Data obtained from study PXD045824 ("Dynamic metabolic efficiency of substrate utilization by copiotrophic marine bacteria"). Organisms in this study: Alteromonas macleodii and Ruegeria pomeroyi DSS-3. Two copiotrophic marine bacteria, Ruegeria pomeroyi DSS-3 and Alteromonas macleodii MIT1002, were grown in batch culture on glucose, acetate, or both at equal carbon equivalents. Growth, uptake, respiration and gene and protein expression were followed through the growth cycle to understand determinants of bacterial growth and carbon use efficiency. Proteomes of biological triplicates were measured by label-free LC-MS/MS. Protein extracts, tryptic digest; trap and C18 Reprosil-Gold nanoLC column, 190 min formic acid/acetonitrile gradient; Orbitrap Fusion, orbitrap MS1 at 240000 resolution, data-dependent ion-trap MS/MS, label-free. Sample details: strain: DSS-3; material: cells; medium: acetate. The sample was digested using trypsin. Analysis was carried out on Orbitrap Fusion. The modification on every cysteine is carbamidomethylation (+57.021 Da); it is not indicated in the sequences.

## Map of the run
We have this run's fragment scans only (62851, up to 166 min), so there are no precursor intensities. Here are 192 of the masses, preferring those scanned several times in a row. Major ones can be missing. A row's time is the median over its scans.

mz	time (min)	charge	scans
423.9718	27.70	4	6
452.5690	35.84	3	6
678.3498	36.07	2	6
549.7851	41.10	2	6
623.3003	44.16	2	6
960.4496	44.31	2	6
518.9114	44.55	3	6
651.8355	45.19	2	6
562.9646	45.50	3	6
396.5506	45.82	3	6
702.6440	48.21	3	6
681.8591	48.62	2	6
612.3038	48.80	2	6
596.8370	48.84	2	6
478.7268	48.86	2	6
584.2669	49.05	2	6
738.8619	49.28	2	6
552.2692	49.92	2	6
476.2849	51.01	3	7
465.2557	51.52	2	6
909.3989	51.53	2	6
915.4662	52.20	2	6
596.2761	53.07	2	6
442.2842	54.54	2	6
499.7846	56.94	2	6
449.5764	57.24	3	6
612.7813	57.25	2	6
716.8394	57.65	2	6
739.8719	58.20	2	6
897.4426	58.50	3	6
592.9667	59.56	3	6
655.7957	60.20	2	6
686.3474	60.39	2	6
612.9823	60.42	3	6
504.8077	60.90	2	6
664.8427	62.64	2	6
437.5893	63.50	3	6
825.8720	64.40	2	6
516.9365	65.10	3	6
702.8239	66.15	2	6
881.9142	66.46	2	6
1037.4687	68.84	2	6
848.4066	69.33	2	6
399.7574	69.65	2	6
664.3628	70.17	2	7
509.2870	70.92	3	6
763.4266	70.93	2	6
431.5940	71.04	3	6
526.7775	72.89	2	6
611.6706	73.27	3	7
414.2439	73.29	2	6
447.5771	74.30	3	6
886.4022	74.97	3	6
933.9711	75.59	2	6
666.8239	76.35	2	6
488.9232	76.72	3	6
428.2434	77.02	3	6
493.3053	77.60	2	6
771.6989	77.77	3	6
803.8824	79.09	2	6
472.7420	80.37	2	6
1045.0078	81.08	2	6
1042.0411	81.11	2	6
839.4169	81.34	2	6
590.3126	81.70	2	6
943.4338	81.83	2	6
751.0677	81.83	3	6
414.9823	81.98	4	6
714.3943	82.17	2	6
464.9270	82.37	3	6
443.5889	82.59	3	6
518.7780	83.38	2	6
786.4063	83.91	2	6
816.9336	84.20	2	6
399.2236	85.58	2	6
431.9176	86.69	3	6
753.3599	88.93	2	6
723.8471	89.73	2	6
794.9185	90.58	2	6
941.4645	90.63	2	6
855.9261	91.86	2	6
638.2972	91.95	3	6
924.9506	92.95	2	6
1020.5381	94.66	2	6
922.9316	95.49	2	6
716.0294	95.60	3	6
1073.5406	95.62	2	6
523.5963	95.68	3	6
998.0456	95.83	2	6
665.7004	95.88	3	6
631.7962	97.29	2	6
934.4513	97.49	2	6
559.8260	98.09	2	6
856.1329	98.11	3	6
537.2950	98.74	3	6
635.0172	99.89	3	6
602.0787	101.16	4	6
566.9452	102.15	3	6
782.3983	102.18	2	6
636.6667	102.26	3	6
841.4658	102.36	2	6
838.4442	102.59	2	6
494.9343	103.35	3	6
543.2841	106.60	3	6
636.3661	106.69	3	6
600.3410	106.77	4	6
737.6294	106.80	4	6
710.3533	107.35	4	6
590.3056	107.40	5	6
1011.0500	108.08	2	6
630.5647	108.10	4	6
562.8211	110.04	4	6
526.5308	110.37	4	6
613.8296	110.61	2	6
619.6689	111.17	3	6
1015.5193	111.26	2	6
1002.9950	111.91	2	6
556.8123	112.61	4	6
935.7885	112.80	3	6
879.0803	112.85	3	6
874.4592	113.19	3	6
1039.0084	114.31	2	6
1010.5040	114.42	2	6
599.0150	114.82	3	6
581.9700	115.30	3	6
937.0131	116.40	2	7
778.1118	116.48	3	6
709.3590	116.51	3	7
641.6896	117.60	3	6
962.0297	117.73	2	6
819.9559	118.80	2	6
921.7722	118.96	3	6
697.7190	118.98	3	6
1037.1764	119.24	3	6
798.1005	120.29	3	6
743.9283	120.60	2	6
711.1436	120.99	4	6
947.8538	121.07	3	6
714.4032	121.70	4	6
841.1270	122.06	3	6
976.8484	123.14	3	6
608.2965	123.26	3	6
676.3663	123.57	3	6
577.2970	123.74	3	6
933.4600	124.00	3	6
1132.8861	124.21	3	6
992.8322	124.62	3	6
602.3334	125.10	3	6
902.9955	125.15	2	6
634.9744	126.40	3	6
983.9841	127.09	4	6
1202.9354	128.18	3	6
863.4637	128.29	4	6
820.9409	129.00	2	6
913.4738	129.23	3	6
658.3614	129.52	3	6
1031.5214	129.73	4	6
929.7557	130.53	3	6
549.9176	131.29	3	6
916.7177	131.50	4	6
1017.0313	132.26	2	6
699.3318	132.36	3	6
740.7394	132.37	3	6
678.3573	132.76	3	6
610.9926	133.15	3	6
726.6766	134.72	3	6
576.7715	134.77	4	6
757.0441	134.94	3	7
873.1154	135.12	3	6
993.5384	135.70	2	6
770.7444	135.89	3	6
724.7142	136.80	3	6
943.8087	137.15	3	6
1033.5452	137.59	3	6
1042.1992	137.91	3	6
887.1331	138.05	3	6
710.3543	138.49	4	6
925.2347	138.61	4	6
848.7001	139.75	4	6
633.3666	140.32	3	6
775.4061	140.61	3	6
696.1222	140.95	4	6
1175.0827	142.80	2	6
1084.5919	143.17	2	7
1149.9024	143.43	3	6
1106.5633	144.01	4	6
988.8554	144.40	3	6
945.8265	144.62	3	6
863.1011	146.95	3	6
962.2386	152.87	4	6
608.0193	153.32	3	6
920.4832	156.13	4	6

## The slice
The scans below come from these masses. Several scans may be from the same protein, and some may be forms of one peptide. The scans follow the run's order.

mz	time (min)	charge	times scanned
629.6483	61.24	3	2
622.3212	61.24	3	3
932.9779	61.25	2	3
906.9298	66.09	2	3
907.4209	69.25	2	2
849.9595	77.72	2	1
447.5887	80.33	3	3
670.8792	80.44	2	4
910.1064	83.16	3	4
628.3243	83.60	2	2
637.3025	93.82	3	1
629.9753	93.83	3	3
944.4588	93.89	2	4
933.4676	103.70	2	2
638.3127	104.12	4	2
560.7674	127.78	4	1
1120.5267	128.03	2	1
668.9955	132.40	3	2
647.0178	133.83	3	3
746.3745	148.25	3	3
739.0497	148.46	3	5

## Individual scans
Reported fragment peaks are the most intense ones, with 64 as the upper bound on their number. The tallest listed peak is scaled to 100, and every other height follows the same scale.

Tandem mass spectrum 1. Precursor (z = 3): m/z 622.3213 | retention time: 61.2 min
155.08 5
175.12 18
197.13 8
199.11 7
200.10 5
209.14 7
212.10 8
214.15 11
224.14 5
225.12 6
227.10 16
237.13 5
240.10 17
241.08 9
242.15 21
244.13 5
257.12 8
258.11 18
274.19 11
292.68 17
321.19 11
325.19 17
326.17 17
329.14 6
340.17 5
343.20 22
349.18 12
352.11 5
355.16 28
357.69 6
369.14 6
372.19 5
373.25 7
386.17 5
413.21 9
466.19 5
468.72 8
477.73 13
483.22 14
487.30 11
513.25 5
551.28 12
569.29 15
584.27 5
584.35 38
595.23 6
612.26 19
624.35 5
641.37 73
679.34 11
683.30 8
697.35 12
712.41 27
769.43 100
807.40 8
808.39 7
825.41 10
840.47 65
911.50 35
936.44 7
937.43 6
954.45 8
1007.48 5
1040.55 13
Ions assigned: 175.12 = y1+ +R; 274.19 = y2+ +V; 373.25 = y3+ +V; 487.30 = y4+ +N; 584.35 = y5+ +P; 292.68 = y5++; 641.37 = y6+ +G; 321.19 = y6++; 712.41 = y7+ +A; 769.43 = y8+ +G; 840.47 = y9+ +A; 911.50 = y10+ +A; 1040.55 = y11+ +E; 242.15 = b2+ +QL; 343.20 = b3+ +T; 569.29 = b5+ +PE; 697.35 = b6+ +Q; 825.41 = b7+ +Q; 954.45 = b8+ +E; 624.35 = y6-NH3+; 224.14 = b2-H2O+; 225.12 = b2-NH3+; 325.19 = b3-H2O+; 326.17 = b3-NH3+; 551.28 = b5-H2O+; 679.34 = b6-H2O+; 807.40 = b7-H2O+; 936.44 = b8-H2O+; 937.43 = b8-NH3+; 1007.48 = b9-H2O+; 214.15 = a2+; 155.08 = int GP; 199.11 = int TP; 200.10 = int AAG; 212.10 = int PN; 227.10 = int PE; 240.10 = int EQ-H2O; 257.12 = int QQ; 258.11 = int EQ; 329.14 = int QEA; 355.16 = int PEQ; 386.17 = int EQQ; 483.22 = int PEQQ; 612.26 = int PEQQE; 683.30 = int PEQQEA
Shortlist:
1. QLTPEQQEAAGAGPNVVR (secure)
Protein: O-acetylhomoserine aminocarboxypropyltransferase (SPO1431, Q5LTI3)

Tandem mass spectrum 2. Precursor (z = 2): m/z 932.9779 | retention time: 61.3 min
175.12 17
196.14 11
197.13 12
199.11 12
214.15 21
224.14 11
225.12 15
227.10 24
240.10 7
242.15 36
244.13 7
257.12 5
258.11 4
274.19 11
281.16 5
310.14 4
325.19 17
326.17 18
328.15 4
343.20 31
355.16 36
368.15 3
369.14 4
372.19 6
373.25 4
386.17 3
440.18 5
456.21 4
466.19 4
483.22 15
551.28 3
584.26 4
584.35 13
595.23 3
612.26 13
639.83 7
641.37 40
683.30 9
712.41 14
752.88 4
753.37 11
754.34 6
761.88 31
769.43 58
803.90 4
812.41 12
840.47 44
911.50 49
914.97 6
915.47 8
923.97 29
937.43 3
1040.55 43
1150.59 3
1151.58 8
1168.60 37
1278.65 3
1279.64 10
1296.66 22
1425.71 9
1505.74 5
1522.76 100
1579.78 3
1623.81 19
The same neutral mass as scan 1, at another charge and at about the same time. Recurring here: that scan's y3+, y5+, y6+, y7+, y8+, y9+, y10+ and y11+.
Ions assigned: 175.12 = y1+ +R; 274.19 = y2+ +V; 373.25 = y3+ +V; 584.35 = y5+ +PN; 641.37 = y6+ +G; 712.41 = y7+ +A; 769.43 = y8+ +G; 840.47 = y9+ +A; 911.50 = y10+ +A; 1040.55 = y11+ +E; 1168.60 = y12+ +Q; 1296.66 = y13+ +Q; 1425.71 = y14+ +E; 1522.76 = y15+ +P; 761.88 = y15++; 1623.81 = y16+ +T; 812.41 = y16++; 242.15 = b2+ +QL; 343.20 = b3+ +T; 1150.59 = y12-H2O+; 1151.58 = y12-NH3+; 1278.65 = y13-H2O+; 1279.64 = y13-NH3+; 639.83 = y13-H2O++; 1505.74 = y15-NH3+; 752.88 = y15-H2O++; 753.37 = y15-NH3++; 803.90 = y16-NH3++; 224.14 = b2-H2O+; 225.12 = b2-NH3+; 325.19 = b3-H2O+; 326.17 = b3-NH3+; 551.28 = b5-H2O+; 937.43 = b8-NH3+; 214.15 = a2+; 923.97 = p-H2O++; 199.11 = int TP; 227.10 = int PE; 240.10 = int EQ-H2O; 257.12 = int QQ; 258.11 = int EQ; 310.14 = int TPE-H2O; 328.15 = int TPE; 355.16 = int PEQ; 368.15 = int EQQ-H2O; 386.17 = int EQQ; 456.21 = int TPEQ; 483.22 = int PEQQ; 612.26 = int PEQQE; 683.30 = int PEQQEA
Shortlist:
1. QLTPEQQEAAGAGPNVVR (secure)
Protein: O-acetylhomoserine aminocarboxypropyltransferase (SPO1431, Q5LTI3)

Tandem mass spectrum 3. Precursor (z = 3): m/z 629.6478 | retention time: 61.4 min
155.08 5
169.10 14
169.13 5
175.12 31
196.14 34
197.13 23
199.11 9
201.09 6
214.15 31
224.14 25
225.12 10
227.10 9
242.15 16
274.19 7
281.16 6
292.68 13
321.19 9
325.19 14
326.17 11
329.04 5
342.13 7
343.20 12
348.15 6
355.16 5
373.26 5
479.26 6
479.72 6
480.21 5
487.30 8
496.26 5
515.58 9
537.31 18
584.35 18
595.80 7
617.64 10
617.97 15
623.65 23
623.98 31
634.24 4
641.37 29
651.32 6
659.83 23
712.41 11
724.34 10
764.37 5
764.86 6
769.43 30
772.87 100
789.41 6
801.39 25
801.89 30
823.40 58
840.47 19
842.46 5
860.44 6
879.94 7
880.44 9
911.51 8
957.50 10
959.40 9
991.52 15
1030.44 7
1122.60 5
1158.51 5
Compared with scan 1, the neutral mass is about 21.98 Da heavier. Shared peaks include that scan's y5+, y5++, y6+, y6++, y7+, y8+, y9+ and y10+.
Ions assigned: 175.12 = y1+ +R; 274.19 = y2+ +V; 373.26 = y3+ +V; 487.30 = y4+ +N; 584.35 = y5+ +P; 292.68 = y5++; 641.37 = y6+ +G; 321.19 = y6++; 712.41 = y7+ +A; 769.43 = y8+ +G; 840.47 = y9+ +A; 911.51 = y10+ +A; 595.80 = y12++ +QE[Cation:Na]; 659.83 = y13++ +Q; 724.34 = y14++ +E; 772.87 = y15++ +P; 515.58 = y15+++; 823.40 = y16++ +T; 879.94 = y17++ +L; 242.15 = b2+ +QL; 343.20 = b3+ +T; 651.32 = y13-NH3++; 764.37 = y15-NH3++; 224.14 = b2-H2O+; 225.12 = b2-NH3+; 325.19 = b3-H2O+; 326.17 = b3-NH3+; 959.40 = b8-NH3+; 1030.44 = b9-NH3+; 1158.51 = b11-NH3+; 214.15 = a2+; 623.65 = p-H2O+++; 623.98 = p-NH3+++; 155.08 = int GP; 199.11 = int TP; 227.10 = int PE; 355.16 = int PEQ; 634.24 = int PEQQE[Cation:Na]; 880.44 = y17++ iso1
Shortlist:
1. QLTPEQQEAAGAGPNVVR with a sodium ion in place of a proton (+21.982 Da); the site is not settled (probable)
Protein: O-acetylhomoserine aminocarboxypropyltransferase (SPO1431, Q5LTI3)

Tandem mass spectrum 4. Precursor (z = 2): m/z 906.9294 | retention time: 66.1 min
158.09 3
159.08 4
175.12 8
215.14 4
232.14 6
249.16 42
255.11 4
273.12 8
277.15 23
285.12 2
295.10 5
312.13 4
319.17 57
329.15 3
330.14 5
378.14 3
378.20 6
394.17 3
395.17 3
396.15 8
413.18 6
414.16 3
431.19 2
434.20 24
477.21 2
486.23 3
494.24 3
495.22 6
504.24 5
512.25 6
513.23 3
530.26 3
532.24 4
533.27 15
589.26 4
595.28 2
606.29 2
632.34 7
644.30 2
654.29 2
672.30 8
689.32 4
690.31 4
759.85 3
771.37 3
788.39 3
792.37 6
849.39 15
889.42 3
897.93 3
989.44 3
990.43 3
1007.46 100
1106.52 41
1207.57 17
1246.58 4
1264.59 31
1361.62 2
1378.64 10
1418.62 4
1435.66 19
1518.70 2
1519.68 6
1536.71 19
Ions assigned: 175.12 = y1+ +R; 232.14 = y2+ +G; 319.17 = y3+ +S; 434.20 = y4+ +D; 533.27 = y5+ +V; 632.34 = y6+ +V; 792.37 = y7+ +C; 849.39 = y8+ +G; 1007.46 = y10+ +TG; 1106.52 = y11+ +V; 1207.57 = y12+ +T; 1264.59 = y13+ +G; 1378.64 = y14+ +N; 1435.66 = y15+ +G; 1536.71 = y16+ +T; 277.15 = b2+ +YL; 378.20 = b3+ +T; 606.29 = b6+ +GNG; 158.09 = y1-NH3+; 989.44 = y10-H2O+; 990.43 = y10-NH3+; 595.28 = y12-H2O++; 1246.58 = y13-H2O+; 1361.62 = y14-NH3+; 1418.62 = y15-NH3+; 1518.70 = y16-H2O+; 1519.68 = y16-NH3+; 759.85 = y16-H2O++; 532.24 = b5-NH3+; 589.26 = b6-NH3+; 689.32 = b7-H2O+; 690.31 = b7-NH3+; 788.39 = b8-H2O+; 249.16 = a2+; 897.93 = p-H2O++; 159.08 = int TG; 215.14 = int LT; 255.11 = int TGN-H2O; 273.12 = int TGN; 330.14 = int TGNG
Shortlist:
1. YLTGNGTVTGGCVVDSGR (secure)
Protein: O-acetylhomoserine aminocarboxypropyltransferase (SPO1431, Q5LTI3)

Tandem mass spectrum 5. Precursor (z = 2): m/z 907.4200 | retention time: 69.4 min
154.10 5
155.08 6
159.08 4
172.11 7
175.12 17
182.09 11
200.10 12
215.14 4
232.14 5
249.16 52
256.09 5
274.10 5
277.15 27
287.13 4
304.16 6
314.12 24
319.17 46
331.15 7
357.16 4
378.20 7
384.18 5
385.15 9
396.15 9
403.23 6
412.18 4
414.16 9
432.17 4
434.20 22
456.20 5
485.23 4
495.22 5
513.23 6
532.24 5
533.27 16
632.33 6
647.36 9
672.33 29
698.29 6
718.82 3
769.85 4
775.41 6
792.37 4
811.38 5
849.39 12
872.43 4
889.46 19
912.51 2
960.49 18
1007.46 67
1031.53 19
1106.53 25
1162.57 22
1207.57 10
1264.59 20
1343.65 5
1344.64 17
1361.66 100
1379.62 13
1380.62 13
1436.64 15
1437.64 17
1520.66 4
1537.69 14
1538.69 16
Against scan 4, the neutral mass is about 0.98 Da heavier. The peaks in common include scan 4's y5+, y6+, y7+, y8+, y10+, y11+, y12+ and y13+. Shifted by that mass: that scan's y14+ to 1379.62, y15+ to 1436.64, y16+ to 1537.69.
Ions assigned: 175.12 = y1+ +R; 232.14 = y2+ +G; 319.17 = y3+ +S; 434.20 = y4+ +D; 533.27 = y5+ +V; 632.33 = y6+ +V; 792.37 = y7+ +C; 849.39 = y8+ +G; 1007.46 = y10+ +TG; 1106.53 = y11+ +V; 1207.57 = y12+ +T; 1264.59 = y13+ +G; 1379.62 = y14+ +N[Deamidated]; 1436.64 = y15+ +G; 718.82 = y15++; 1537.69 = y16+ +T; 277.15 = b2+ +YL; 378.20 = b3+ +T; 1520.66 = y16-NH3+; 532.24 = b5-H2O+; 249.16 = a2+; 159.08 = int TG; 215.14 = int LT; 256.09 = int TGN[Deamidated]-H2O; 274.10 = int TGN[Deamidated]; 1380.62 = y14+ iso1; 1437.64 = y15+ iso1; 1538.69 = y16+ iso1
Shortlist:
1. YLTGN[Deamidated]GTVTGGCVVDSGR (secure)
Protein: O-acetylhomoserine aminocarboxypropyltransferase (SPO1431, Q5LTI3)

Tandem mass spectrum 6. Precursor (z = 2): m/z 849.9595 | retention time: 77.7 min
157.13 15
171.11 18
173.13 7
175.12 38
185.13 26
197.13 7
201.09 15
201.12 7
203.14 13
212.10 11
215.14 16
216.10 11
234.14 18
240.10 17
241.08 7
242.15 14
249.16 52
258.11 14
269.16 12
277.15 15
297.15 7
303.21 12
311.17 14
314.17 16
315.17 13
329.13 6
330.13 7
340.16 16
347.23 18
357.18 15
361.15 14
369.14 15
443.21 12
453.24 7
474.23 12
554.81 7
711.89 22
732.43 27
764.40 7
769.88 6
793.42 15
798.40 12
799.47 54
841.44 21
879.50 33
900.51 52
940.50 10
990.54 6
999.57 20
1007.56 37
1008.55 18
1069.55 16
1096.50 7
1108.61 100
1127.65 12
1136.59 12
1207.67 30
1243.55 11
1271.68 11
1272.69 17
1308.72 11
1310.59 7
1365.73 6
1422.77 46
Ions assigned: 175.12 = y1+ +R; 303.21 = y2+ +K; 732.43 = y6+; 879.50 = y7+ +F; 1007.56 = y8+ +Q; 1108.61 = y9+ +T; 554.81 = y9++; 1207.67 = y10+ +V; 1308.72 = y11+ +T; 1422.77 = y13+ +GG; 711.89 = y13++; 793.42 = y14++ +Y; 277.15 = b2+ +LY; 990.54 = y8-NH3+; 474.23 = b5-H2O+; 249.16 = a2+; 841.44 = p-NH3++; 173.13 = int TV-CO; 197.13 = int TI-H2O; 201.12 = int TV; 215.14 = int TI; 216.10 = int SQ; 315.17 = int GGTV
Shortlist:
1. LYGGTVTQFSQTIKR (secure)
Protein: O-acetylhomoserine aminocarboxypropyltransferase (SPO1431, Q5LTI3)
Likely co-fragmented peptide: IAEEQQVTPNQLLSK, charge 2, m/z 849.46; its peaks: 185.13 = b2+; 234.14 = y2+; 314.17 = b3+; 347.23 = y3+; 443.21 = b4+; 798.40 = b7+; 799.47 = y7+; 900.51 = y8+

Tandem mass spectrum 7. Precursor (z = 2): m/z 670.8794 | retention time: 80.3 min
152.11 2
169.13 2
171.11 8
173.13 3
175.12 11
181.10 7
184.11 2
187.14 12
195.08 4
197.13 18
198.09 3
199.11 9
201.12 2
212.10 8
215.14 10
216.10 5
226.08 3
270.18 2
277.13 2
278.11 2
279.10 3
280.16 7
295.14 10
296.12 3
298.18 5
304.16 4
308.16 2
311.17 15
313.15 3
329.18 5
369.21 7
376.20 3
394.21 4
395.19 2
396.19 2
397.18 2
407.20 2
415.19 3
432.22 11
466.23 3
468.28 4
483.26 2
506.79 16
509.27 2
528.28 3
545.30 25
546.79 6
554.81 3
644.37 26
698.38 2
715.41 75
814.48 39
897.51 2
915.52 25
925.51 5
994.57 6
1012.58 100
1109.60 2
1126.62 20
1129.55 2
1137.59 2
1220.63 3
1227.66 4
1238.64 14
Ions assigned: 175.12 = y1+ +R; 304.16 = y2+ +E; 432.22 = y3+ +Q; 545.30 = y4+ +L; 644.37 = y5+ +V; 715.41 = y6+ +A; 814.48 = y7+ +V; 915.52 = y8+ +T; 1012.58 = y9+ +P; 506.79 = y9++; 1126.62 = y10+ +N; 1227.66 = y11+ +T; 215.14 = b2+ +LT; 329.18 = b3+ +N; 415.19 = y3-NH3+; 528.28 = y4-NH3+; 698.38 = y6-NH3+; 897.51 = y8-H2O+; 994.57 = y9-H2O+; 1109.60 = y10-NH3+; 554.81 = y10-H2O++; 197.13 = b2-H2O+; 311.17 = b3-H2O+; 509.27 = b5-H2O+; 187.14 = a2+; 171.11 = int VA; 173.13 = int TV-CO; 181.10 = int PT-H2O; 184.11 = int NP-CO; 198.09 = int TN-H2O; 199.11 = int PT; 201.12 = int TV; 212.10 = int NP; 216.10 = int TN; 270.18 = int VAV; 280.16 = int PTV-H2O; 295.14 = int TNP-H2O; 298.18 = int PTV; 313.15 = int TNP; 369.21 = int PTVA; 468.28 = int PTVAV
Shortlist:
1. LTNPTVAVLQER (secure)
Protein: O-acetylhomoserine aminocarboxypropyltransferase (SPO1431, Q5LTI3)

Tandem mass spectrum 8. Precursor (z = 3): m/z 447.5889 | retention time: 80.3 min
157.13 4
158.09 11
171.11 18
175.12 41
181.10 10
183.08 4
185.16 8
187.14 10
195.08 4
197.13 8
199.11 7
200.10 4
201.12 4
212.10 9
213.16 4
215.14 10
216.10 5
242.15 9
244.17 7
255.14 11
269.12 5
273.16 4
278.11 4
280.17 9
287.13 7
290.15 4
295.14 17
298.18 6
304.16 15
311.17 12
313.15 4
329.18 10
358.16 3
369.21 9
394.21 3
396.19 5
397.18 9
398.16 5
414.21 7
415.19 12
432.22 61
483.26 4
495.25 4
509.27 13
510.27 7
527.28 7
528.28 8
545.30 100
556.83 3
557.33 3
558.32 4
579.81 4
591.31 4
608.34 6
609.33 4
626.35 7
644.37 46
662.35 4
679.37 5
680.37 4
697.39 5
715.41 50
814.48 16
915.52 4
Same neutral mass as scan 7, in a different charge state and at about the same time. Recurring here: that scan's y1+, y2+, y3+, y4+, y5+, y6+, y7+ and y8+.
Ions assigned: 175.12 = y1+ +R; 304.16 = y2+ +E; 432.22 = y3+ +Q; 545.30 = y4+ +L; 273.16 = y4++; 644.37 = y5+ +V; 715.41 = y6+ +A; 814.48 = y7+ +V; 915.52 = y8+ +T; 215.14 = b2+ +LT; 329.18 = b3+ +N; 527.28 = b5+ +PT; 626.35 = b6+ +V; 697.39 = b7+ +A; 158.09 = y1-NH3+; 287.13 = y2-NH3+; 414.21 = y3-H2O+; 415.19 = y3-NH3+; 528.28 = y4-NH3+; 197.13 = b2-H2O+; 311.17 = b3-H2O+; 509.27 = b5-H2O+; 608.34 = b6-H2O+; 679.37 = b7-H2O+; 680.37 = b7-NH3+; 187.14 = a2+; 171.11 = int VA; 181.10 = int PT-H2O; 185.16 = int VL-CO; 199.11 = int PT; 201.12 = int TV; 212.10 = int NP; 213.16 = int VL; 216.10 = int TN; 242.15 = int LQ; 280.17 = int PTV-H2O; 295.14 = int TNP-H2O; 298.18 = int PTV; 313.15 = int TNP; 369.21 = int PTVA
Shortlist:
1. LTNPTVAVLQER (secure)
Protein: O-acetylhomoserine aminocarboxypropyltransferase (SPO1431, Q5LTI3)

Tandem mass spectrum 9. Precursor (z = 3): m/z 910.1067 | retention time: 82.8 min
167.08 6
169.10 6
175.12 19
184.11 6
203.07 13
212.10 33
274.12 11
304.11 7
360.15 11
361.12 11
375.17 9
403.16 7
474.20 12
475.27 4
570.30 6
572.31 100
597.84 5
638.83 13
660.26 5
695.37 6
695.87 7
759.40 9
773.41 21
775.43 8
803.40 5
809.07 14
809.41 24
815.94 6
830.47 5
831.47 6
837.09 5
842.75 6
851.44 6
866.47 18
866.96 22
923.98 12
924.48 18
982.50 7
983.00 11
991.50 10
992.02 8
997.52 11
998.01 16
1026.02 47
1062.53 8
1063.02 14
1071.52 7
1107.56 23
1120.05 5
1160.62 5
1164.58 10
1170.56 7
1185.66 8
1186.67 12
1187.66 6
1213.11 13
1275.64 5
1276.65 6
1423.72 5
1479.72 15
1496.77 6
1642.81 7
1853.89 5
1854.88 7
Ions assigned: 175.12 = y1+ +R; 572.31 = y6+; 570.30 = y12++; 1276.65 = y13+ +H; 638.83 = y13++; 695.37 = y14++ +I; 759.40 = y15++ +Q; 815.94 = y16++ +L; 866.47 = y17++ +T; 923.98 = y18++ +D; 997.52 = y19++ +F; 1026.02 = y20++ +G; 1107.56 = y21++ +Y; 1164.58 = y22++ +N; 1213.11 = y23++ +P; 809.07 = y23+++; 842.75 = y24+++ +T; 203.07 = b2+ +SD; 304.11 = b3+ +T; 660.26 = b6-H2O+; 169.10 = int PA; 184.11 = int PN-CO; 212.10 = int PN; 375.17 = int PNY; 695.87 = y14++ iso1; 809.41 = y23+++ iso1; 866.96 = y17++ iso1; 924.48 = y18++ iso1; 998.01 = y19++ iso1
Shortlist:
1. SDTPNYGFDTLQIHAGARPDPATGAR (secure)
Protein: O-acetylhomoserine aminocarboxypropyltransferase (SPO1431, Q5LTI3)

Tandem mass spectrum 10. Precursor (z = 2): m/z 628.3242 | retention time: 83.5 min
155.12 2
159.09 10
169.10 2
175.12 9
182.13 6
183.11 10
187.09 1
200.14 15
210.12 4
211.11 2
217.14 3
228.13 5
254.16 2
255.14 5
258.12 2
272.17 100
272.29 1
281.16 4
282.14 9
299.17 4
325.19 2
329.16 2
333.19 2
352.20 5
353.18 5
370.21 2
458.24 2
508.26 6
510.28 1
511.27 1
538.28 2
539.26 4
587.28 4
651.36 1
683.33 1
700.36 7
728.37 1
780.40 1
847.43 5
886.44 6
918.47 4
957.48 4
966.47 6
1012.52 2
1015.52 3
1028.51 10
Ions assigned: 175.12 = y1+ +R; 272.17 = y2+ +P; 458.24 = y4+ +AD; 587.28 = y5+ +E; 700.36 = y6+ +L; 886.44 = y7+ +W; 957.48 = y8+ +A; 1028.51 = y9+ +A; 228.13 = b2+ +QV; 299.17 = b3+ +A; 370.21 = b4+ +A; 254.16 = y2-H2O+; 255.14 = y2-NH3+; 683.33 = y6-NH3+; 210.12 = b2-H2O+; 211.11 = b2-NH3+; 281.16 = b3-H2O+; 282.14 = b3-NH3+; 352.20 = b4-H2O+; 353.18 = b4-NH3+; 538.28 = b5-H2O+; 539.26 = b5-NH3+; 651.36 = b6-H2O+; 780.40 = b7-H2O+; 966.47 = b9-H2O+; 200.14 = a2+; 258.12 = int AW; 329.16 = int AAW; 159.09 = immonium W
Shortlist:
1. QVAAWLEADPR (secure)
Protein: O-acetylhomoserine aminocarboxypropyltransferase (SPO1431, Q5LTI3)

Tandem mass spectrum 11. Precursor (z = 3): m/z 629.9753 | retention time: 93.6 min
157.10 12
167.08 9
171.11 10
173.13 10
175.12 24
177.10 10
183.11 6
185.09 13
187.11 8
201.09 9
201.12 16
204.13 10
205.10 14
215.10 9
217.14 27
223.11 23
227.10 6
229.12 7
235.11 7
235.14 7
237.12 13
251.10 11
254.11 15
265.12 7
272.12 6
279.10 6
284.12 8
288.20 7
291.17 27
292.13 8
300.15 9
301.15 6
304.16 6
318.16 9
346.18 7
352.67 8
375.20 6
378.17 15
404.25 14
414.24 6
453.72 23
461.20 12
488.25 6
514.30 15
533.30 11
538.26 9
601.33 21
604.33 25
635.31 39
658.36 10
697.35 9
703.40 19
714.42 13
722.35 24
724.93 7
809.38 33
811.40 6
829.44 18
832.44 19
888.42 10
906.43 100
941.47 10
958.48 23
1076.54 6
Ions assigned: 175.12 = y1+ +R; 304.16 = y2+ +E; 538.26 = y4+ +YA; 635.31 = y5+ +P; 318.16 = y5++; 722.35 = y6+ +S; 809.38 = y7+ +S; 906.43 = y8+ +P; 453.72 = y8++; 1076.54 = y10+ +GL; 215.10 = b2+ +VD; 378.17 = b3+ +Y; 352.67 = y6-H2O++; 888.42 = y8-H2O+; 187.11 = a2+; 254.11 = int PSS-H2O; 272.12 = int PSS; 292.13 = int YAG; 461.20 = int PYAE
Shortlist:
1. VDYVTYAGLPSSPYAER (secure)
Protein: O-acetylhomoserine aminocarboxypropyltransferase (SPO1431, Q5LTI3)

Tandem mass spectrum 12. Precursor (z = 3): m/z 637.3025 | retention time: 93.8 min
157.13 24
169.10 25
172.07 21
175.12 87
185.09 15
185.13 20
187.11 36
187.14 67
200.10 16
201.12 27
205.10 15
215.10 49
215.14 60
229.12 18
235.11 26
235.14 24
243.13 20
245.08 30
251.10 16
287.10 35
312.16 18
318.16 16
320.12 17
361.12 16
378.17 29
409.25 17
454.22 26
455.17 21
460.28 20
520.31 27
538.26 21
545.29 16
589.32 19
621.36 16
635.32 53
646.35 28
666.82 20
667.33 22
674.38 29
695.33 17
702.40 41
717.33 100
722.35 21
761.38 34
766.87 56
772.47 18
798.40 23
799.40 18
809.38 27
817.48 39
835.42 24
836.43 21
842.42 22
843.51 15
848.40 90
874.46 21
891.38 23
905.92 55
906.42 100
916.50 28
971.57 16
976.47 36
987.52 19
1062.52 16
Ions assigned: no ion series assigned
Shortlist: unidentified

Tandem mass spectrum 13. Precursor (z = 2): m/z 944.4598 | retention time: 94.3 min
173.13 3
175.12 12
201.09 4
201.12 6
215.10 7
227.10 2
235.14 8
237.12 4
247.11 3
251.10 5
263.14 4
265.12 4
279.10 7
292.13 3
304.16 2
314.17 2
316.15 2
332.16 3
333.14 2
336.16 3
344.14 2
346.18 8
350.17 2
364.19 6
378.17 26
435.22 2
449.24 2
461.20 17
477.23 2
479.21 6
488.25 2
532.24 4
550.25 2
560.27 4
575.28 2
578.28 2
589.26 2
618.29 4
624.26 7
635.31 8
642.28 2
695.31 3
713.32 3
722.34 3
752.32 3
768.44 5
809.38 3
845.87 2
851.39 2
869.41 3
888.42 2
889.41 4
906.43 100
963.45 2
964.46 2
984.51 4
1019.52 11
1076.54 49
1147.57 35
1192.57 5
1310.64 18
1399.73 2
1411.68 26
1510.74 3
The same neutral mass as scan 11, in a different charge state. The peaks in common include that scan's b3+, y1+, y2+, y5+, y6+, y7+, y8+ and y10+.
Ions assigned: 175.12 = y1+ +R; 304.16 = y2+ +E; 635.31 = y5+ +PYA; 722.34 = y6+ +S; 809.38 = y7+ +S; 906.43 = y8+ +P; 1019.52 = y9+ +L; 1076.54 = y10+ +G; 1147.57 = y11+ +A; 1310.64 = y12+ +Y; 1411.68 = y13+ +T; 1510.74 = y14+ +V; 215.10 = b2+ +VD; 378.17 = b3+ +Y; 477.23 = b4+ +V; 578.28 = b5+ +T; 869.41 = b8+ +YAG; 618.29 = y5-NH3+; 888.42 = y8-H2O+; 560.27 = b5-H2O+; 851.39 = b8-H2O+; 350.17 = a3+; 449.24 = a4+; 173.13 = int VT-CO; 201.09 = int AE; 201.12 = int VT; 235.14 = int YV-CO; 237.12 = int TY-CO; 247.11 = int TY-H2O; 251.10 = int DY-CO; 263.14 = int YV; 265.12 = int TY; 279.10 = int DY; 292.13 = int YAG; 332.16 = int PYA; 336.16 = int TYA; 346.18 = int YVT-H2O; 364.19 = int YVT; 435.22 = int VTYA; 461.20 = int PYAE; 479.21 = int DYVT; 532.24 = int PSSPY
Shortlist:
1. VDYVTYAGLPSSPYAER (secure)
Protein: O-acetylhomoserine aminocarboxypropyltransferase (SPO1431, Q5LTI3)

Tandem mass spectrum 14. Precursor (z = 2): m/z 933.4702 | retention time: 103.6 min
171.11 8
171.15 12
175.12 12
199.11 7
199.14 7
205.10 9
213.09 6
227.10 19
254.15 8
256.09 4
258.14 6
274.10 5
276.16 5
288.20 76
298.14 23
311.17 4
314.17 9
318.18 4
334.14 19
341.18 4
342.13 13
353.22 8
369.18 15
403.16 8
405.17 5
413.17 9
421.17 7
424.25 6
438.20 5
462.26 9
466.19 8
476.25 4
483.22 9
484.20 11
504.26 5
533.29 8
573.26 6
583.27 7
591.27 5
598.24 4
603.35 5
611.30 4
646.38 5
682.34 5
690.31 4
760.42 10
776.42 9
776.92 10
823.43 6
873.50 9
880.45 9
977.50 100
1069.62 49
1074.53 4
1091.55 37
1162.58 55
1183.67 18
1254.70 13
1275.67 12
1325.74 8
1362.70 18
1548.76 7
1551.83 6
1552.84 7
Ions assigned: 175.12 = y1+ +R; 288.20 = y2+ +I; 603.35 = y5+ +VTD; 823.43 = y7+ +GY; 880.45 = y8+ +G; 977.50 = y9+ +P; 1091.55 = y10+ +N; 1162.58 = y11+ +A; 1275.67 = y12+ +I; 1362.70 = y13+ +S; 1548.76 = y15+ +GE; 171.11 = b2+ +AV; 318.18 = b3+ +F; 591.27 = b6+ +GES; 1074.53 = y10-NH3+; 573.26 = b6-H2O+; 205.10 = int FG; 256.09 = int GES-H2O; 274.10 = int GES; 334.14 = int FGE; 421.17 = int FGES
Shortlist:
1. AVFGESIANPGGYVTDIR (secure)
Protein: O-acetylhomoserine aminocarboxypropyltransferase (SPO1431, Q5LTI3)
Likely co-fragmented peptide: VVDPEAANPVLNLASVEK, charge 2, m/z 933.00; its peaks: 199.14 = b2+; 276.16 = y2+; 314.17 = b3+; 462.26 = y4+; 533.29 = y5+; 611.30 = b6+; 646.38 = y6+; 682.34 = b7+; 760.42 = y7+; 873.50 = y8+; 1069.62 = y10+; 1183.67 = y11+; 1254.70 = y12+; 1325.74 = y13+; 1551.83 = y15+

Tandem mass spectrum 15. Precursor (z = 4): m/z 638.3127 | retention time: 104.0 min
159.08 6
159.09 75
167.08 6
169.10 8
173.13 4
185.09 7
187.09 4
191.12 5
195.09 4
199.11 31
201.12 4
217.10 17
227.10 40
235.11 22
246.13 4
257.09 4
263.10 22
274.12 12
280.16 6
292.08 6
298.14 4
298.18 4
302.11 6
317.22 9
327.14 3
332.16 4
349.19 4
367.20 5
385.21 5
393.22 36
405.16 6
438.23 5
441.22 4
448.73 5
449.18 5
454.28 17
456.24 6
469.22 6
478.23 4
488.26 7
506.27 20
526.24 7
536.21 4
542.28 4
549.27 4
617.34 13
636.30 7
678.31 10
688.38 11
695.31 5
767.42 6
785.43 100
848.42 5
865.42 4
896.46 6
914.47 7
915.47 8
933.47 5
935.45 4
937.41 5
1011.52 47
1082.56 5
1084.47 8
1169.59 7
Ions assigned: 317.22 = y3+ +GLK; 454.28 = y4+ +H; 617.34 = y5+ +Y; 688.38 = y6+ +A; 785.43 = y7+ +P; 393.22 = y7++; 914.47 = y8+ +E; 1011.52 = y9+ +P; 506.27 = y9++; 1082.56 = y10+ +A; 1169.59 = y11+ +S; 263.10 = b2+ +FD; 449.18 = b3+ +W; 536.21 = b4+ +S; 937.41 = b8+; 1084.47 = b9+ +F; 896.46 = y8-H2O+; 448.73 = y8-H2O++; 235.11 = a2+; 159.08 = int SA; 167.08 = int PS-H2O; 169.10 = int AP; 173.13 = int SL-CO; 185.09 = int PS; 195.09 = int HG; 199.11 = int PE-CO; 201.12 = int SL; 227.10 = int PE; 274.12 = int WS; 280.16 = int PSL-H2O; 298.14 = int APE; 298.18 = int PSL; 302.11 = int DW; 332.16 = int FPS; 456.24 = int PSLSA; 469.22 = int PAYH; 478.23 = int SDKF; 526.24 = int PAYHG; 695.31 = int PEPAYH; 159.09 = immonium W
Shortlist:
1. FDWSASDKFPSLSAPEPAYHGLK (secure)
Protein: O-acetylhomoserine aminocarboxypropyltransferase (SPO1431, Q5LTI3)

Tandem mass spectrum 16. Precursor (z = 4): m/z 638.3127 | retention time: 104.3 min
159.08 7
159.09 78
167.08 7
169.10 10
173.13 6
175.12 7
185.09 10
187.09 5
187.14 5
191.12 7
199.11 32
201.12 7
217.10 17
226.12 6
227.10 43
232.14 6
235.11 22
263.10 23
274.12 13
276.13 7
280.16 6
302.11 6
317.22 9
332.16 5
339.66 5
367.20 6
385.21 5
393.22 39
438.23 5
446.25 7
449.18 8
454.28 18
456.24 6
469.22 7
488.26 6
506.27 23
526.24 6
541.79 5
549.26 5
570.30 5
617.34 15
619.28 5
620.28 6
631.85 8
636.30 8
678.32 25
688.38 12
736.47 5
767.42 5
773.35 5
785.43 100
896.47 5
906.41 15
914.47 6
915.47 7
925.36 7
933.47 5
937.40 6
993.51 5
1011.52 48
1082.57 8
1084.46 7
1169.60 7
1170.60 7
The same precursor as scan 15 and at about the same time. The peaks in common include that scan's y6+, y7+, y7++, y8+, y9+, y9++, y10+ and y11+.
Ions assigned: 317.22 = y3+ +GLK; 454.28 = y4+ +H; 617.34 = y5+ +Y; 688.38 = y6+ +A; 785.43 = y7+ +P; 393.22 = y7++; 914.47 = y8+ +E; 1011.52 = y9+ +P; 506.27 = y9++; 1082.57 = y10+ +A; 541.79 = y10++; 1169.60 = y11+ +S; 263.10 = b2+ +FD; 449.18 = b3+ +W; 937.40 = b8+; 1084.46 = b9+ +F; 896.47 = y8-H2O+; 993.51 = y9-H2O+; 235.11 = a2+; 159.08 = int SA; 167.08 = int PS-H2O; 169.10 = int AP; 173.13 = int SL-CO; 185.09 = int PS; 199.11 = int PE-CO; 201.12 = int SL; 227.10 = int PE; 274.12 = int WS; 302.11 = int DW; 332.16 = int FPS; 456.24 = int PSLSA; 469.22 = int PAYH; 526.24 = int PAYHG; 159.09 = immonium W; 1170.60 = y11+ iso1
Shortlist:
1. FDWSASDKFPSLSAPEPAYHGLK (secure)
Protein: O-acetylhomoserine aminocarboxypropyltransferase (SPO1431, Q5LTI3)

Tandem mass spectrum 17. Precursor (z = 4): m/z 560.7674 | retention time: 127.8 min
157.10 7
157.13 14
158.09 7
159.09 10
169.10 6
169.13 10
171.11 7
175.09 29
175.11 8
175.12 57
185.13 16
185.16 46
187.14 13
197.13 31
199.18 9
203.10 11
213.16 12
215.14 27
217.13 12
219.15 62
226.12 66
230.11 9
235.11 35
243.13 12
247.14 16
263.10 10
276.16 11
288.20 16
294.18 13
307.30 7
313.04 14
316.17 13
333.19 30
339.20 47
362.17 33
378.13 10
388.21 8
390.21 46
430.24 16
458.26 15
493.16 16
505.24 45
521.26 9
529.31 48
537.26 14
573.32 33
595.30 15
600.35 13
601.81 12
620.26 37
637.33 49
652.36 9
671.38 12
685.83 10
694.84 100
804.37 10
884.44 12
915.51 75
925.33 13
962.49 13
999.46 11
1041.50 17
Ions assigned: 175.12 = y1+ +R; 276.16 = y2+ +T; 390.21 = y3+ +N; 505.24 = y4+ +D; 620.26 = y5+ +D; 601.81 = y10++; 637.33 = y11++ +A; 694.84 = y12++ +D; 247.14 = b2+ +FV; 362.17 = b3+ +D; 158.09 = y1-NH3+; 685.83 = y12-H2O++; 219.15 = a2+; 378.13 = int DFD; 493.16 = int DFDD
Shortlist:
1. FVDFDDLDALREAIDDNTR (secure)
Protein: O-acetylhomoserine aminocarboxypropyltransferase (SPO1431, Q5LTI3)

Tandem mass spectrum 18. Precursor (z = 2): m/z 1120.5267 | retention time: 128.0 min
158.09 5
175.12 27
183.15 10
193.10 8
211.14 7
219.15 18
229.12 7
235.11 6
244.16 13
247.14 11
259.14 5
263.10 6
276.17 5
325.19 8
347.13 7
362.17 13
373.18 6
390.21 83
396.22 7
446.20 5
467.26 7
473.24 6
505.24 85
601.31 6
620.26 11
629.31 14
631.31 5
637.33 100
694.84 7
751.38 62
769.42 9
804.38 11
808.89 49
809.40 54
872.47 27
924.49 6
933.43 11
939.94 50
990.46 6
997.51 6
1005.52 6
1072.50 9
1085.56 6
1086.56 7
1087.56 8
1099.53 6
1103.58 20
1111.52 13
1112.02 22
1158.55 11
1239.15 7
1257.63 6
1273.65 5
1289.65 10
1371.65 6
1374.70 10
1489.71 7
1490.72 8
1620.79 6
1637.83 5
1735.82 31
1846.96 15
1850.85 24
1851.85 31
The same neutral mass as scan 17, in a different charge state and at about the same time. The peaks in common include scan 17's b3+, y1+, y2+, y3+, y4+, y5+, y11++ and y12++.
Ions assigned: 175.12 = y1+ +R; 276.17 = y2+ +T; 390.21 = y3+ +N; 505.24 = y4+ +D; 620.26 = y5+ +D; 804.38 = y7+ +AI; 933.43 = y8+ +E; 1273.65 = y11+ +ALR; 637.33 = y11++; 694.84 = y12++ +D; 751.38 = y13++ +L; 808.89 = y14++ +D; 939.94 = y16++ +FD; 247.14 = b2+ +FV; 362.17 = b3+ +D; 1620.79 = b14+; 1735.82 = b15+ +D; 1850.85 = b16+ +D; 158.09 = y1-NH3+; 259.14 = y2-NH3+; 373.18 = y3-NH3+; 1072.50 = y9-NH3+; 1371.65 = y12-NH3+; 219.15 = a2+; 1111.52 = p-H2O++; 1112.02 = p-NH3++; 229.12 = int DL; 235.11 = int DF-CO; 263.10 = int DF; 809.40 = y14++ iso1; 1851.85 = b16+ iso1
Shortlist:
1. FVDFDDLDALREAIDDNTR (secure)
Protein: O-acetylhomoserine aminocarboxypropyltransferase (SPO1431, Q5LTI3)

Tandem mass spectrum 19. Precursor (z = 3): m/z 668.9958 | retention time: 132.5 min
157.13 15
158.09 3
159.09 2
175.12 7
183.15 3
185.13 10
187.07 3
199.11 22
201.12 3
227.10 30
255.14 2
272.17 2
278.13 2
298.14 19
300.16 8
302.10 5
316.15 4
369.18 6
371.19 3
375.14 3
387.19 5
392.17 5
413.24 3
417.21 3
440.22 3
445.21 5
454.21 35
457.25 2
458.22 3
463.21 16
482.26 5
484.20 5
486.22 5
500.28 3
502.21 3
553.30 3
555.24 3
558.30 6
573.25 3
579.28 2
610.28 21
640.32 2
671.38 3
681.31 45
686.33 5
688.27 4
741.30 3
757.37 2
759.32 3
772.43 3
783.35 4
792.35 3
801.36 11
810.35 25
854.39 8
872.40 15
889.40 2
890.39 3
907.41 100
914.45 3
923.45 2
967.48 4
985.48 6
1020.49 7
Ions assigned: no ion series assigned
Shortlist: unassigned

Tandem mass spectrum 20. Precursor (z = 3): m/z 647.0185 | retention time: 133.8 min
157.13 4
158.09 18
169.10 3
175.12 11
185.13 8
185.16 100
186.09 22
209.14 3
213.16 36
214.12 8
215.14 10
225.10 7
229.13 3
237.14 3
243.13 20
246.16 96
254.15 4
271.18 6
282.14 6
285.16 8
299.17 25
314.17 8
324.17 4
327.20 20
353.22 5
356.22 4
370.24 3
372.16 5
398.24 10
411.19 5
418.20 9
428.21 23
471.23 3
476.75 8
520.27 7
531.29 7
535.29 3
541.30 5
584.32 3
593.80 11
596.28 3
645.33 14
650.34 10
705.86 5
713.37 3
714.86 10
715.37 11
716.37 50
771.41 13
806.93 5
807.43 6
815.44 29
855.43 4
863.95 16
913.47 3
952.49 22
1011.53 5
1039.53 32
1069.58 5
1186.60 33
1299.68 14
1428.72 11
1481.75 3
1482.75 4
Ions assigned: 175.12 = y1+ +R; 246.16 = y2+ +A; 418.20 = y4+ +GD; 531.29 = y5+ +L; 645.33 = y6+ +N; 716.37 = y7+ +A; 815.44 = y8+ +V; 952.49 = y9+ +H; 476.75 = y9++; 1039.53 = y10+ +S; 520.27 = y10++; 1186.60 = y11+ +F; 593.80 = y11++; 1299.68 = y12+ +I; 650.34 = y12++; 1428.72 = y13+ +E; 714.86 = y13++; 771.41 = y14++ +L; 806.93 = y15++ +A; 863.95 = y16++ +N; 913.47 = y17++ +V; 213.16 = b2+ +LV; 327.20 = b3+ +N; 398.24 = b4+ +A; 158.09 = y1-NH3+; 229.13 = y2-NH3+; 705.86 = y13-H2O++; 855.43 = y16-NH3++; 185.16 = a2+; 370.24 = a4+; 157.13 = int AL-CO; 185.13 = int AL; 186.09 = int NA; 209.14 = int HV-CO; 214.12 = int VN; 215.14 = int LE-CO; 225.10 = int SH; 237.14 = int HV; 243.13 = int LE; 285.16 = int VNA; 299.17 = int NAL; 314.17 = int ALE; 324.17 = int SHV; 356.22 = int LEI; 372.16 = int FSH; 428.21 = int NALE; 471.23 = int FSHV; 715.37 = y13++ iso1; 807.43 = y15++ iso1
Shortlist:
1. LVNALEIFSHVANLGDAR (secure)
Protein: O-acetylhomoserine aminocarboxypropyltransferase (SPO1431, Q5LTI3)

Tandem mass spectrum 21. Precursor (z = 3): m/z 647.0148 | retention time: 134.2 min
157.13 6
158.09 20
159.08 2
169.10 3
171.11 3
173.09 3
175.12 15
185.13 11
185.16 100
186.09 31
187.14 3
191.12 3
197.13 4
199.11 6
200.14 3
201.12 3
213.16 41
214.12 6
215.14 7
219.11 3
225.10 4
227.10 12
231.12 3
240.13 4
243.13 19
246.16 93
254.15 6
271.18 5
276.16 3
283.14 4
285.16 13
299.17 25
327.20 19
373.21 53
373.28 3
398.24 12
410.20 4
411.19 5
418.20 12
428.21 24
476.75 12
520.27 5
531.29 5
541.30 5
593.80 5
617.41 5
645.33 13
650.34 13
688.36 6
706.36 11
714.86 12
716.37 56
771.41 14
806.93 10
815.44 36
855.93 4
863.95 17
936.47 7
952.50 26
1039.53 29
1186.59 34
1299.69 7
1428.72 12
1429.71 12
The same precursor as scan 20 and at about the same time. Shared peaks include scan 20's y11++, y12+, y12++, y13+, y13++, y14++, y15++ and y16++.
Ions assigned: 175.12 = y1+ +R; 246.16 = y2+ +A; 418.20 = y4+ +GD; 531.29 = y5+ +L; 645.33 = y6+ +N; 716.37 = y7+ +A; 815.44 = y8+ +V; 952.50 = y9+ +H; 476.75 = y9++; 1039.53 = y10+ +S; 520.27 = y10++; 1186.59 = y11+ +F; 593.80 = y11++; 1299.69 = y12+ +I; 650.34 = y12++; 1428.72 = y13+ +E; 714.86 = y13++; 771.41 = y14++ +L; 806.93 = y15++ +A; 863.95 = y16++ +N; 213.16 = b2+ +LV; 327.20 = b3+ +N; 398.24 = b4+ +A; 158.09 = y1-NH3+; 185.16 = a2+; 157.13 = int AL-CO; 171.11 = int VA; 185.13 = int AL; 186.09 = int NA; 214.12 = int VN; 215.14 = int LE-CO; 225.10 = int SH; 243.13 = int LE; 285.16 = int VNA; 299.17 = int NAL; 428.21 = int NALE; 1429.71 = y13+ iso1
Shortlist:
1. LVNALEIFSHVANLGDAR (secure)
Protein: O-acetylhomoserine aminocarboxypropyltransferase (SPO1431, Q5LTI3)

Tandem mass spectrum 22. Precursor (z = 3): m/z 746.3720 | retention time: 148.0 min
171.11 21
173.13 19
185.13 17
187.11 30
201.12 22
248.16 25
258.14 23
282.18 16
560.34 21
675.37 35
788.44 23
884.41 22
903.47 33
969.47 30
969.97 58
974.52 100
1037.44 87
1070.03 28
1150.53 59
Ions assigned: 248.16 = y2+ +TK; 560.34 = y5+ +QAL; 675.37 = y6+ +D; 788.44 = y7+ +L; 903.47 = y8+ +D; 974.52 = y9+ +A; 884.41 = y16++; 969.47 = y18++ +GI; 187.11 = b2+ +VS; 1037.44 = b10+; 1150.53 = b11+ +L; 282.18 = b3-H2O+; 171.11 = int IG; 173.13 = int SI-CO; 185.13 = int IA; 201.12 = int SI; 258.14 = int SIG; 969.97 = y18++ iso1
Shortlist:
1. VSIGIEDADDLIADLDQALTK + a sodium ion in place of a proton (+21.982 Da) (site open) (probable)
Protein: O-acetylhomoserine aminocarboxypropyltransferase (SPO1431, Q5LTI3)

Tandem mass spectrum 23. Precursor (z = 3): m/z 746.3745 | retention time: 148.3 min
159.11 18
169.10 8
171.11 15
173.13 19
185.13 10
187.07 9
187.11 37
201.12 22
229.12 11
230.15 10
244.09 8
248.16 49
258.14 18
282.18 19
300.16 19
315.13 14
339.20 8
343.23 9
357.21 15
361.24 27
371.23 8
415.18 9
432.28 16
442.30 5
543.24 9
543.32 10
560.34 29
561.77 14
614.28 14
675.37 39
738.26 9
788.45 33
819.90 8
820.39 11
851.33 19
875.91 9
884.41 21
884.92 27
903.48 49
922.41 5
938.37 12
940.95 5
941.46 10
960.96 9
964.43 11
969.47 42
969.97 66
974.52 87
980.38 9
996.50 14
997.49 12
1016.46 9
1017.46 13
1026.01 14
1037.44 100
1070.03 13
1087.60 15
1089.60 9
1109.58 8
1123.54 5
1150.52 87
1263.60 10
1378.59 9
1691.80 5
The same precursor as scan 22 and at about the same time. A modification may sit on another residue here, which would move the fragments between the two sites. The peaks in common include that scan's y2+, y5+, y6+, y7+, y8+, y9+, y16++ and y18++.
Ions assigned: 248.16 = y2+ +TK; 361.24 = y3+ +L; 432.28 = y4+ +A; 560.34 = y5+ +Q; 675.37 = y6+ +D; 788.45 = y7+ +L; 903.48 = y8+ +D; 974.52 = y9+ +A; 1087.60 = y10+ +I; 819.90 = y15++; 884.41 = y16++ +E; 940.95 = y17++ +I; 969.47 = y18++ +G; 1026.01 = y19++ +I; 187.11 = b2+ +VS; 357.21 = b4+ +IG; 922.41 = b9+; 1037.44 = b10+ +D; 1150.52 = b11+ +L; 1263.60 = b12+ +I; 230.15 = y2-H2O+; 343.23 = y3-H2O+; 543.32 = y5-NH3+; 875.91 = y16-NH3++; 960.96 = y18-NH3++; 169.10 = b2-H2O+; 282.18 = b3-H2O+; 339.20 = b4-H2O+; 159.11 = a2+; 171.11 = int IG; 173.13 = int SI-CO; 185.13 = int IA; 187.07 = int DA; 201.12 = int SI; 229.12 = int DL; 244.09 = int DQ; 258.14 = int SIG; 300.16 = int GIE; 315.13 = int DQA; 371.23 = int SIGI; 415.18 = int GIED; 820.39 = y15++ iso1; 884.92 = y16++ iso1; 969.97 = y18++ iso1
Shortlist:
1. VSIGIEDADDLIADLDQALTK plus a sodium ion in place of a proton (+21.982 Da), site not determined (probable)
Protein: O-acetylhomoserine aminocarboxypropyltransferase (SPO1431, Q5LTI3)

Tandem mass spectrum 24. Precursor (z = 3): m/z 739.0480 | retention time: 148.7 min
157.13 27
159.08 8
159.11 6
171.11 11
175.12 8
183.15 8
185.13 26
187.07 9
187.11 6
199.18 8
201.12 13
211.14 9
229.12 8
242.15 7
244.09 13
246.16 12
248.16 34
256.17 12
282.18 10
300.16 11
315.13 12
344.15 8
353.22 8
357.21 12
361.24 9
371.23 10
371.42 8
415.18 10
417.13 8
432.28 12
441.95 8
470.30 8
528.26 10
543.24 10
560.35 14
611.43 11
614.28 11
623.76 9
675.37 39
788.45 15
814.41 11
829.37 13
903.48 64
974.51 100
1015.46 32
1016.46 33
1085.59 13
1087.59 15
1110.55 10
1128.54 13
Relative to scan 22, the neutral mass is about 21.97 Da lighter. Recurring here: that scan's b2+, y2+, y5+, y6+, y7+, y8+ and y9+. Shifted by that mass: that scan's b10+ to 1015.46, b11+ to 1128.54.
Ions assigned: 248.16 = y2+ +TK; 361.24 = y3+ +L; 432.28 = y4+ +A; 560.35 = y5+ +Q; 675.37 = y6+ +D; 788.45 = y7+ +L; 903.48 = y8+ +D; 974.51 = y9+ +A; 1087.59 = y10+ +I; 187.11 = b2+ +VS; 357.21 = b4+ +IG; 470.30 = b5+ +I; 1015.46 = b10+; 1128.54 = b11+ +L; 282.18 = b3-H2O+; 1110.55 = b11-H2O+; 159.11 = a2+; 157.13 = int IA-CO; 159.08 = int DA-CO; 171.11 = int IG; 185.13 = int IA; 187.07 = int DA; 201.12 = int SI; 229.12 = int DL; 244.09 = int DQ; 300.16 = int GIE; 315.13 = int DQA; 344.15 = int DDL; 415.18 = int GIED; 417.13 = int DADD; 1016.46 = b10+ iso1
Shortlist:
1. VSIGIEDADDLIADLDQALTK (secure)
Protein: O-acetylhomoserine aminocarboxypropyltransferase (SPO1431, Q5LTI3)

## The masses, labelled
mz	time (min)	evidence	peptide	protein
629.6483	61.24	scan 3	QLTPEQQEAAGAGPNVVR with a sodium ion in place of a proton (+21.982 Da) (unlocalised)	O-acetylhomoserine aminocarboxypropyltransferase (Q5LTI3)
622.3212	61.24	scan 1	QLTPEQQEAAGAGPNVVR	O-acetylhomoserine aminocarboxypropyltransferase (Q5LTI3)
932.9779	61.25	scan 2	QLTPEQQEAAGAGPNVVR	O-acetylhomoserine aminocarboxypropyltransferase (Q5LTI3)
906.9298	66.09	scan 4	YLTGNGTVTGGCVVDSGR	O-acetylhomoserine aminocarboxypropyltransferase (Q5LTI3)
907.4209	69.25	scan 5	YLTGN[Deamidated]GTVTGGCVVDSGR	O-acetylhomoserine aminocarboxypropyltransferase (Q5LTI3)
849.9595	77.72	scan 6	LYGGTVTQFSQTIKR	O-acetylhomoserine aminocarboxypropyltransferase (Q5LTI3)
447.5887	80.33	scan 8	LTNPTVAVLQER	O-acetylhomoserine aminocarboxypropyltransferase (Q5LTI3)
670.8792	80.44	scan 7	LTNPTVAVLQER	O-acetylhomoserine aminocarboxypropyltransferase (Q5LTI3)
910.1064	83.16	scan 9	SDTPNYGFDTLQIHAGARPDPATGAR	O-acetylhomoserine aminocarboxypropyltransferase (Q5LTI3)
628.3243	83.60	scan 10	QVAAWLEADPR	O-acetylhomoserine aminocarboxypropyltransferase (Q5LTI3)
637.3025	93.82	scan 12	unassigned	-
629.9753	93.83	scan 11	VDYVTYAGLPSSPYAER	O-acetylhomoserine aminocarboxypropyltransferase (Q5LTI3)
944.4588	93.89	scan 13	VDYVTYAGLPSSPYAER	O-acetylhomoserine aminocarboxypropyltransferase (Q5LTI3)
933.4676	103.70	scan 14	AVFGESIANPGGYVTDIR	O-acetylhomoserine aminocarboxypropyltransferase (Q5LTI3)
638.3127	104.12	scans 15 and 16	FDWSASDKFPSLSAPEPAYHGLK	O-acetylhomoserine aminocarboxypropyltransferase (Q5LTI3)
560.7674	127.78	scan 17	FVDFDDLDALREAIDDNTR	O-acetylhomoserine aminocarboxypropyltransferase (Q5LTI3)
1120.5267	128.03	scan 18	FVDFDDLDALREAIDDNTR	O-acetylhomoserine aminocarboxypropyltransferase (Q5LTI3)
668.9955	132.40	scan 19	unassigned	-
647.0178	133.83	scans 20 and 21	LVNALEIFSHVANLGDAR	O-acetylhomoserine aminocarboxypropyltransferase (Q5LTI3)
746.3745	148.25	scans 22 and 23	VSIGIEDADDLIADLDQALTK, carrying a sodium ion in place of a proton (+21.982 Da) at an undetermined site	O-acetylhomoserine aminocarboxypropyltransferase (Q5LTI3)
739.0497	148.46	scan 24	VSIGIEDADDLIADLDQALTK	O-acetylhomoserine aminocarboxypropyltransferase (Q5LTI3)

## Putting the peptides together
- Scans 1, 2, 3, 4, 5, 6, 7, 8, 9, 10, 11, 13, 14, 15, 16, 17, 18, 20, 21, 22, 23 and 24: 12 peptides of O-acetylhomoserine aminocarboxypropyltransferase (SPO1431, Q5LTI3). These scans cover residues 2-27, 61-72, 112-126, 133-169, 211-251, 305-332, 359-376 and 389-427 of its 430 residues.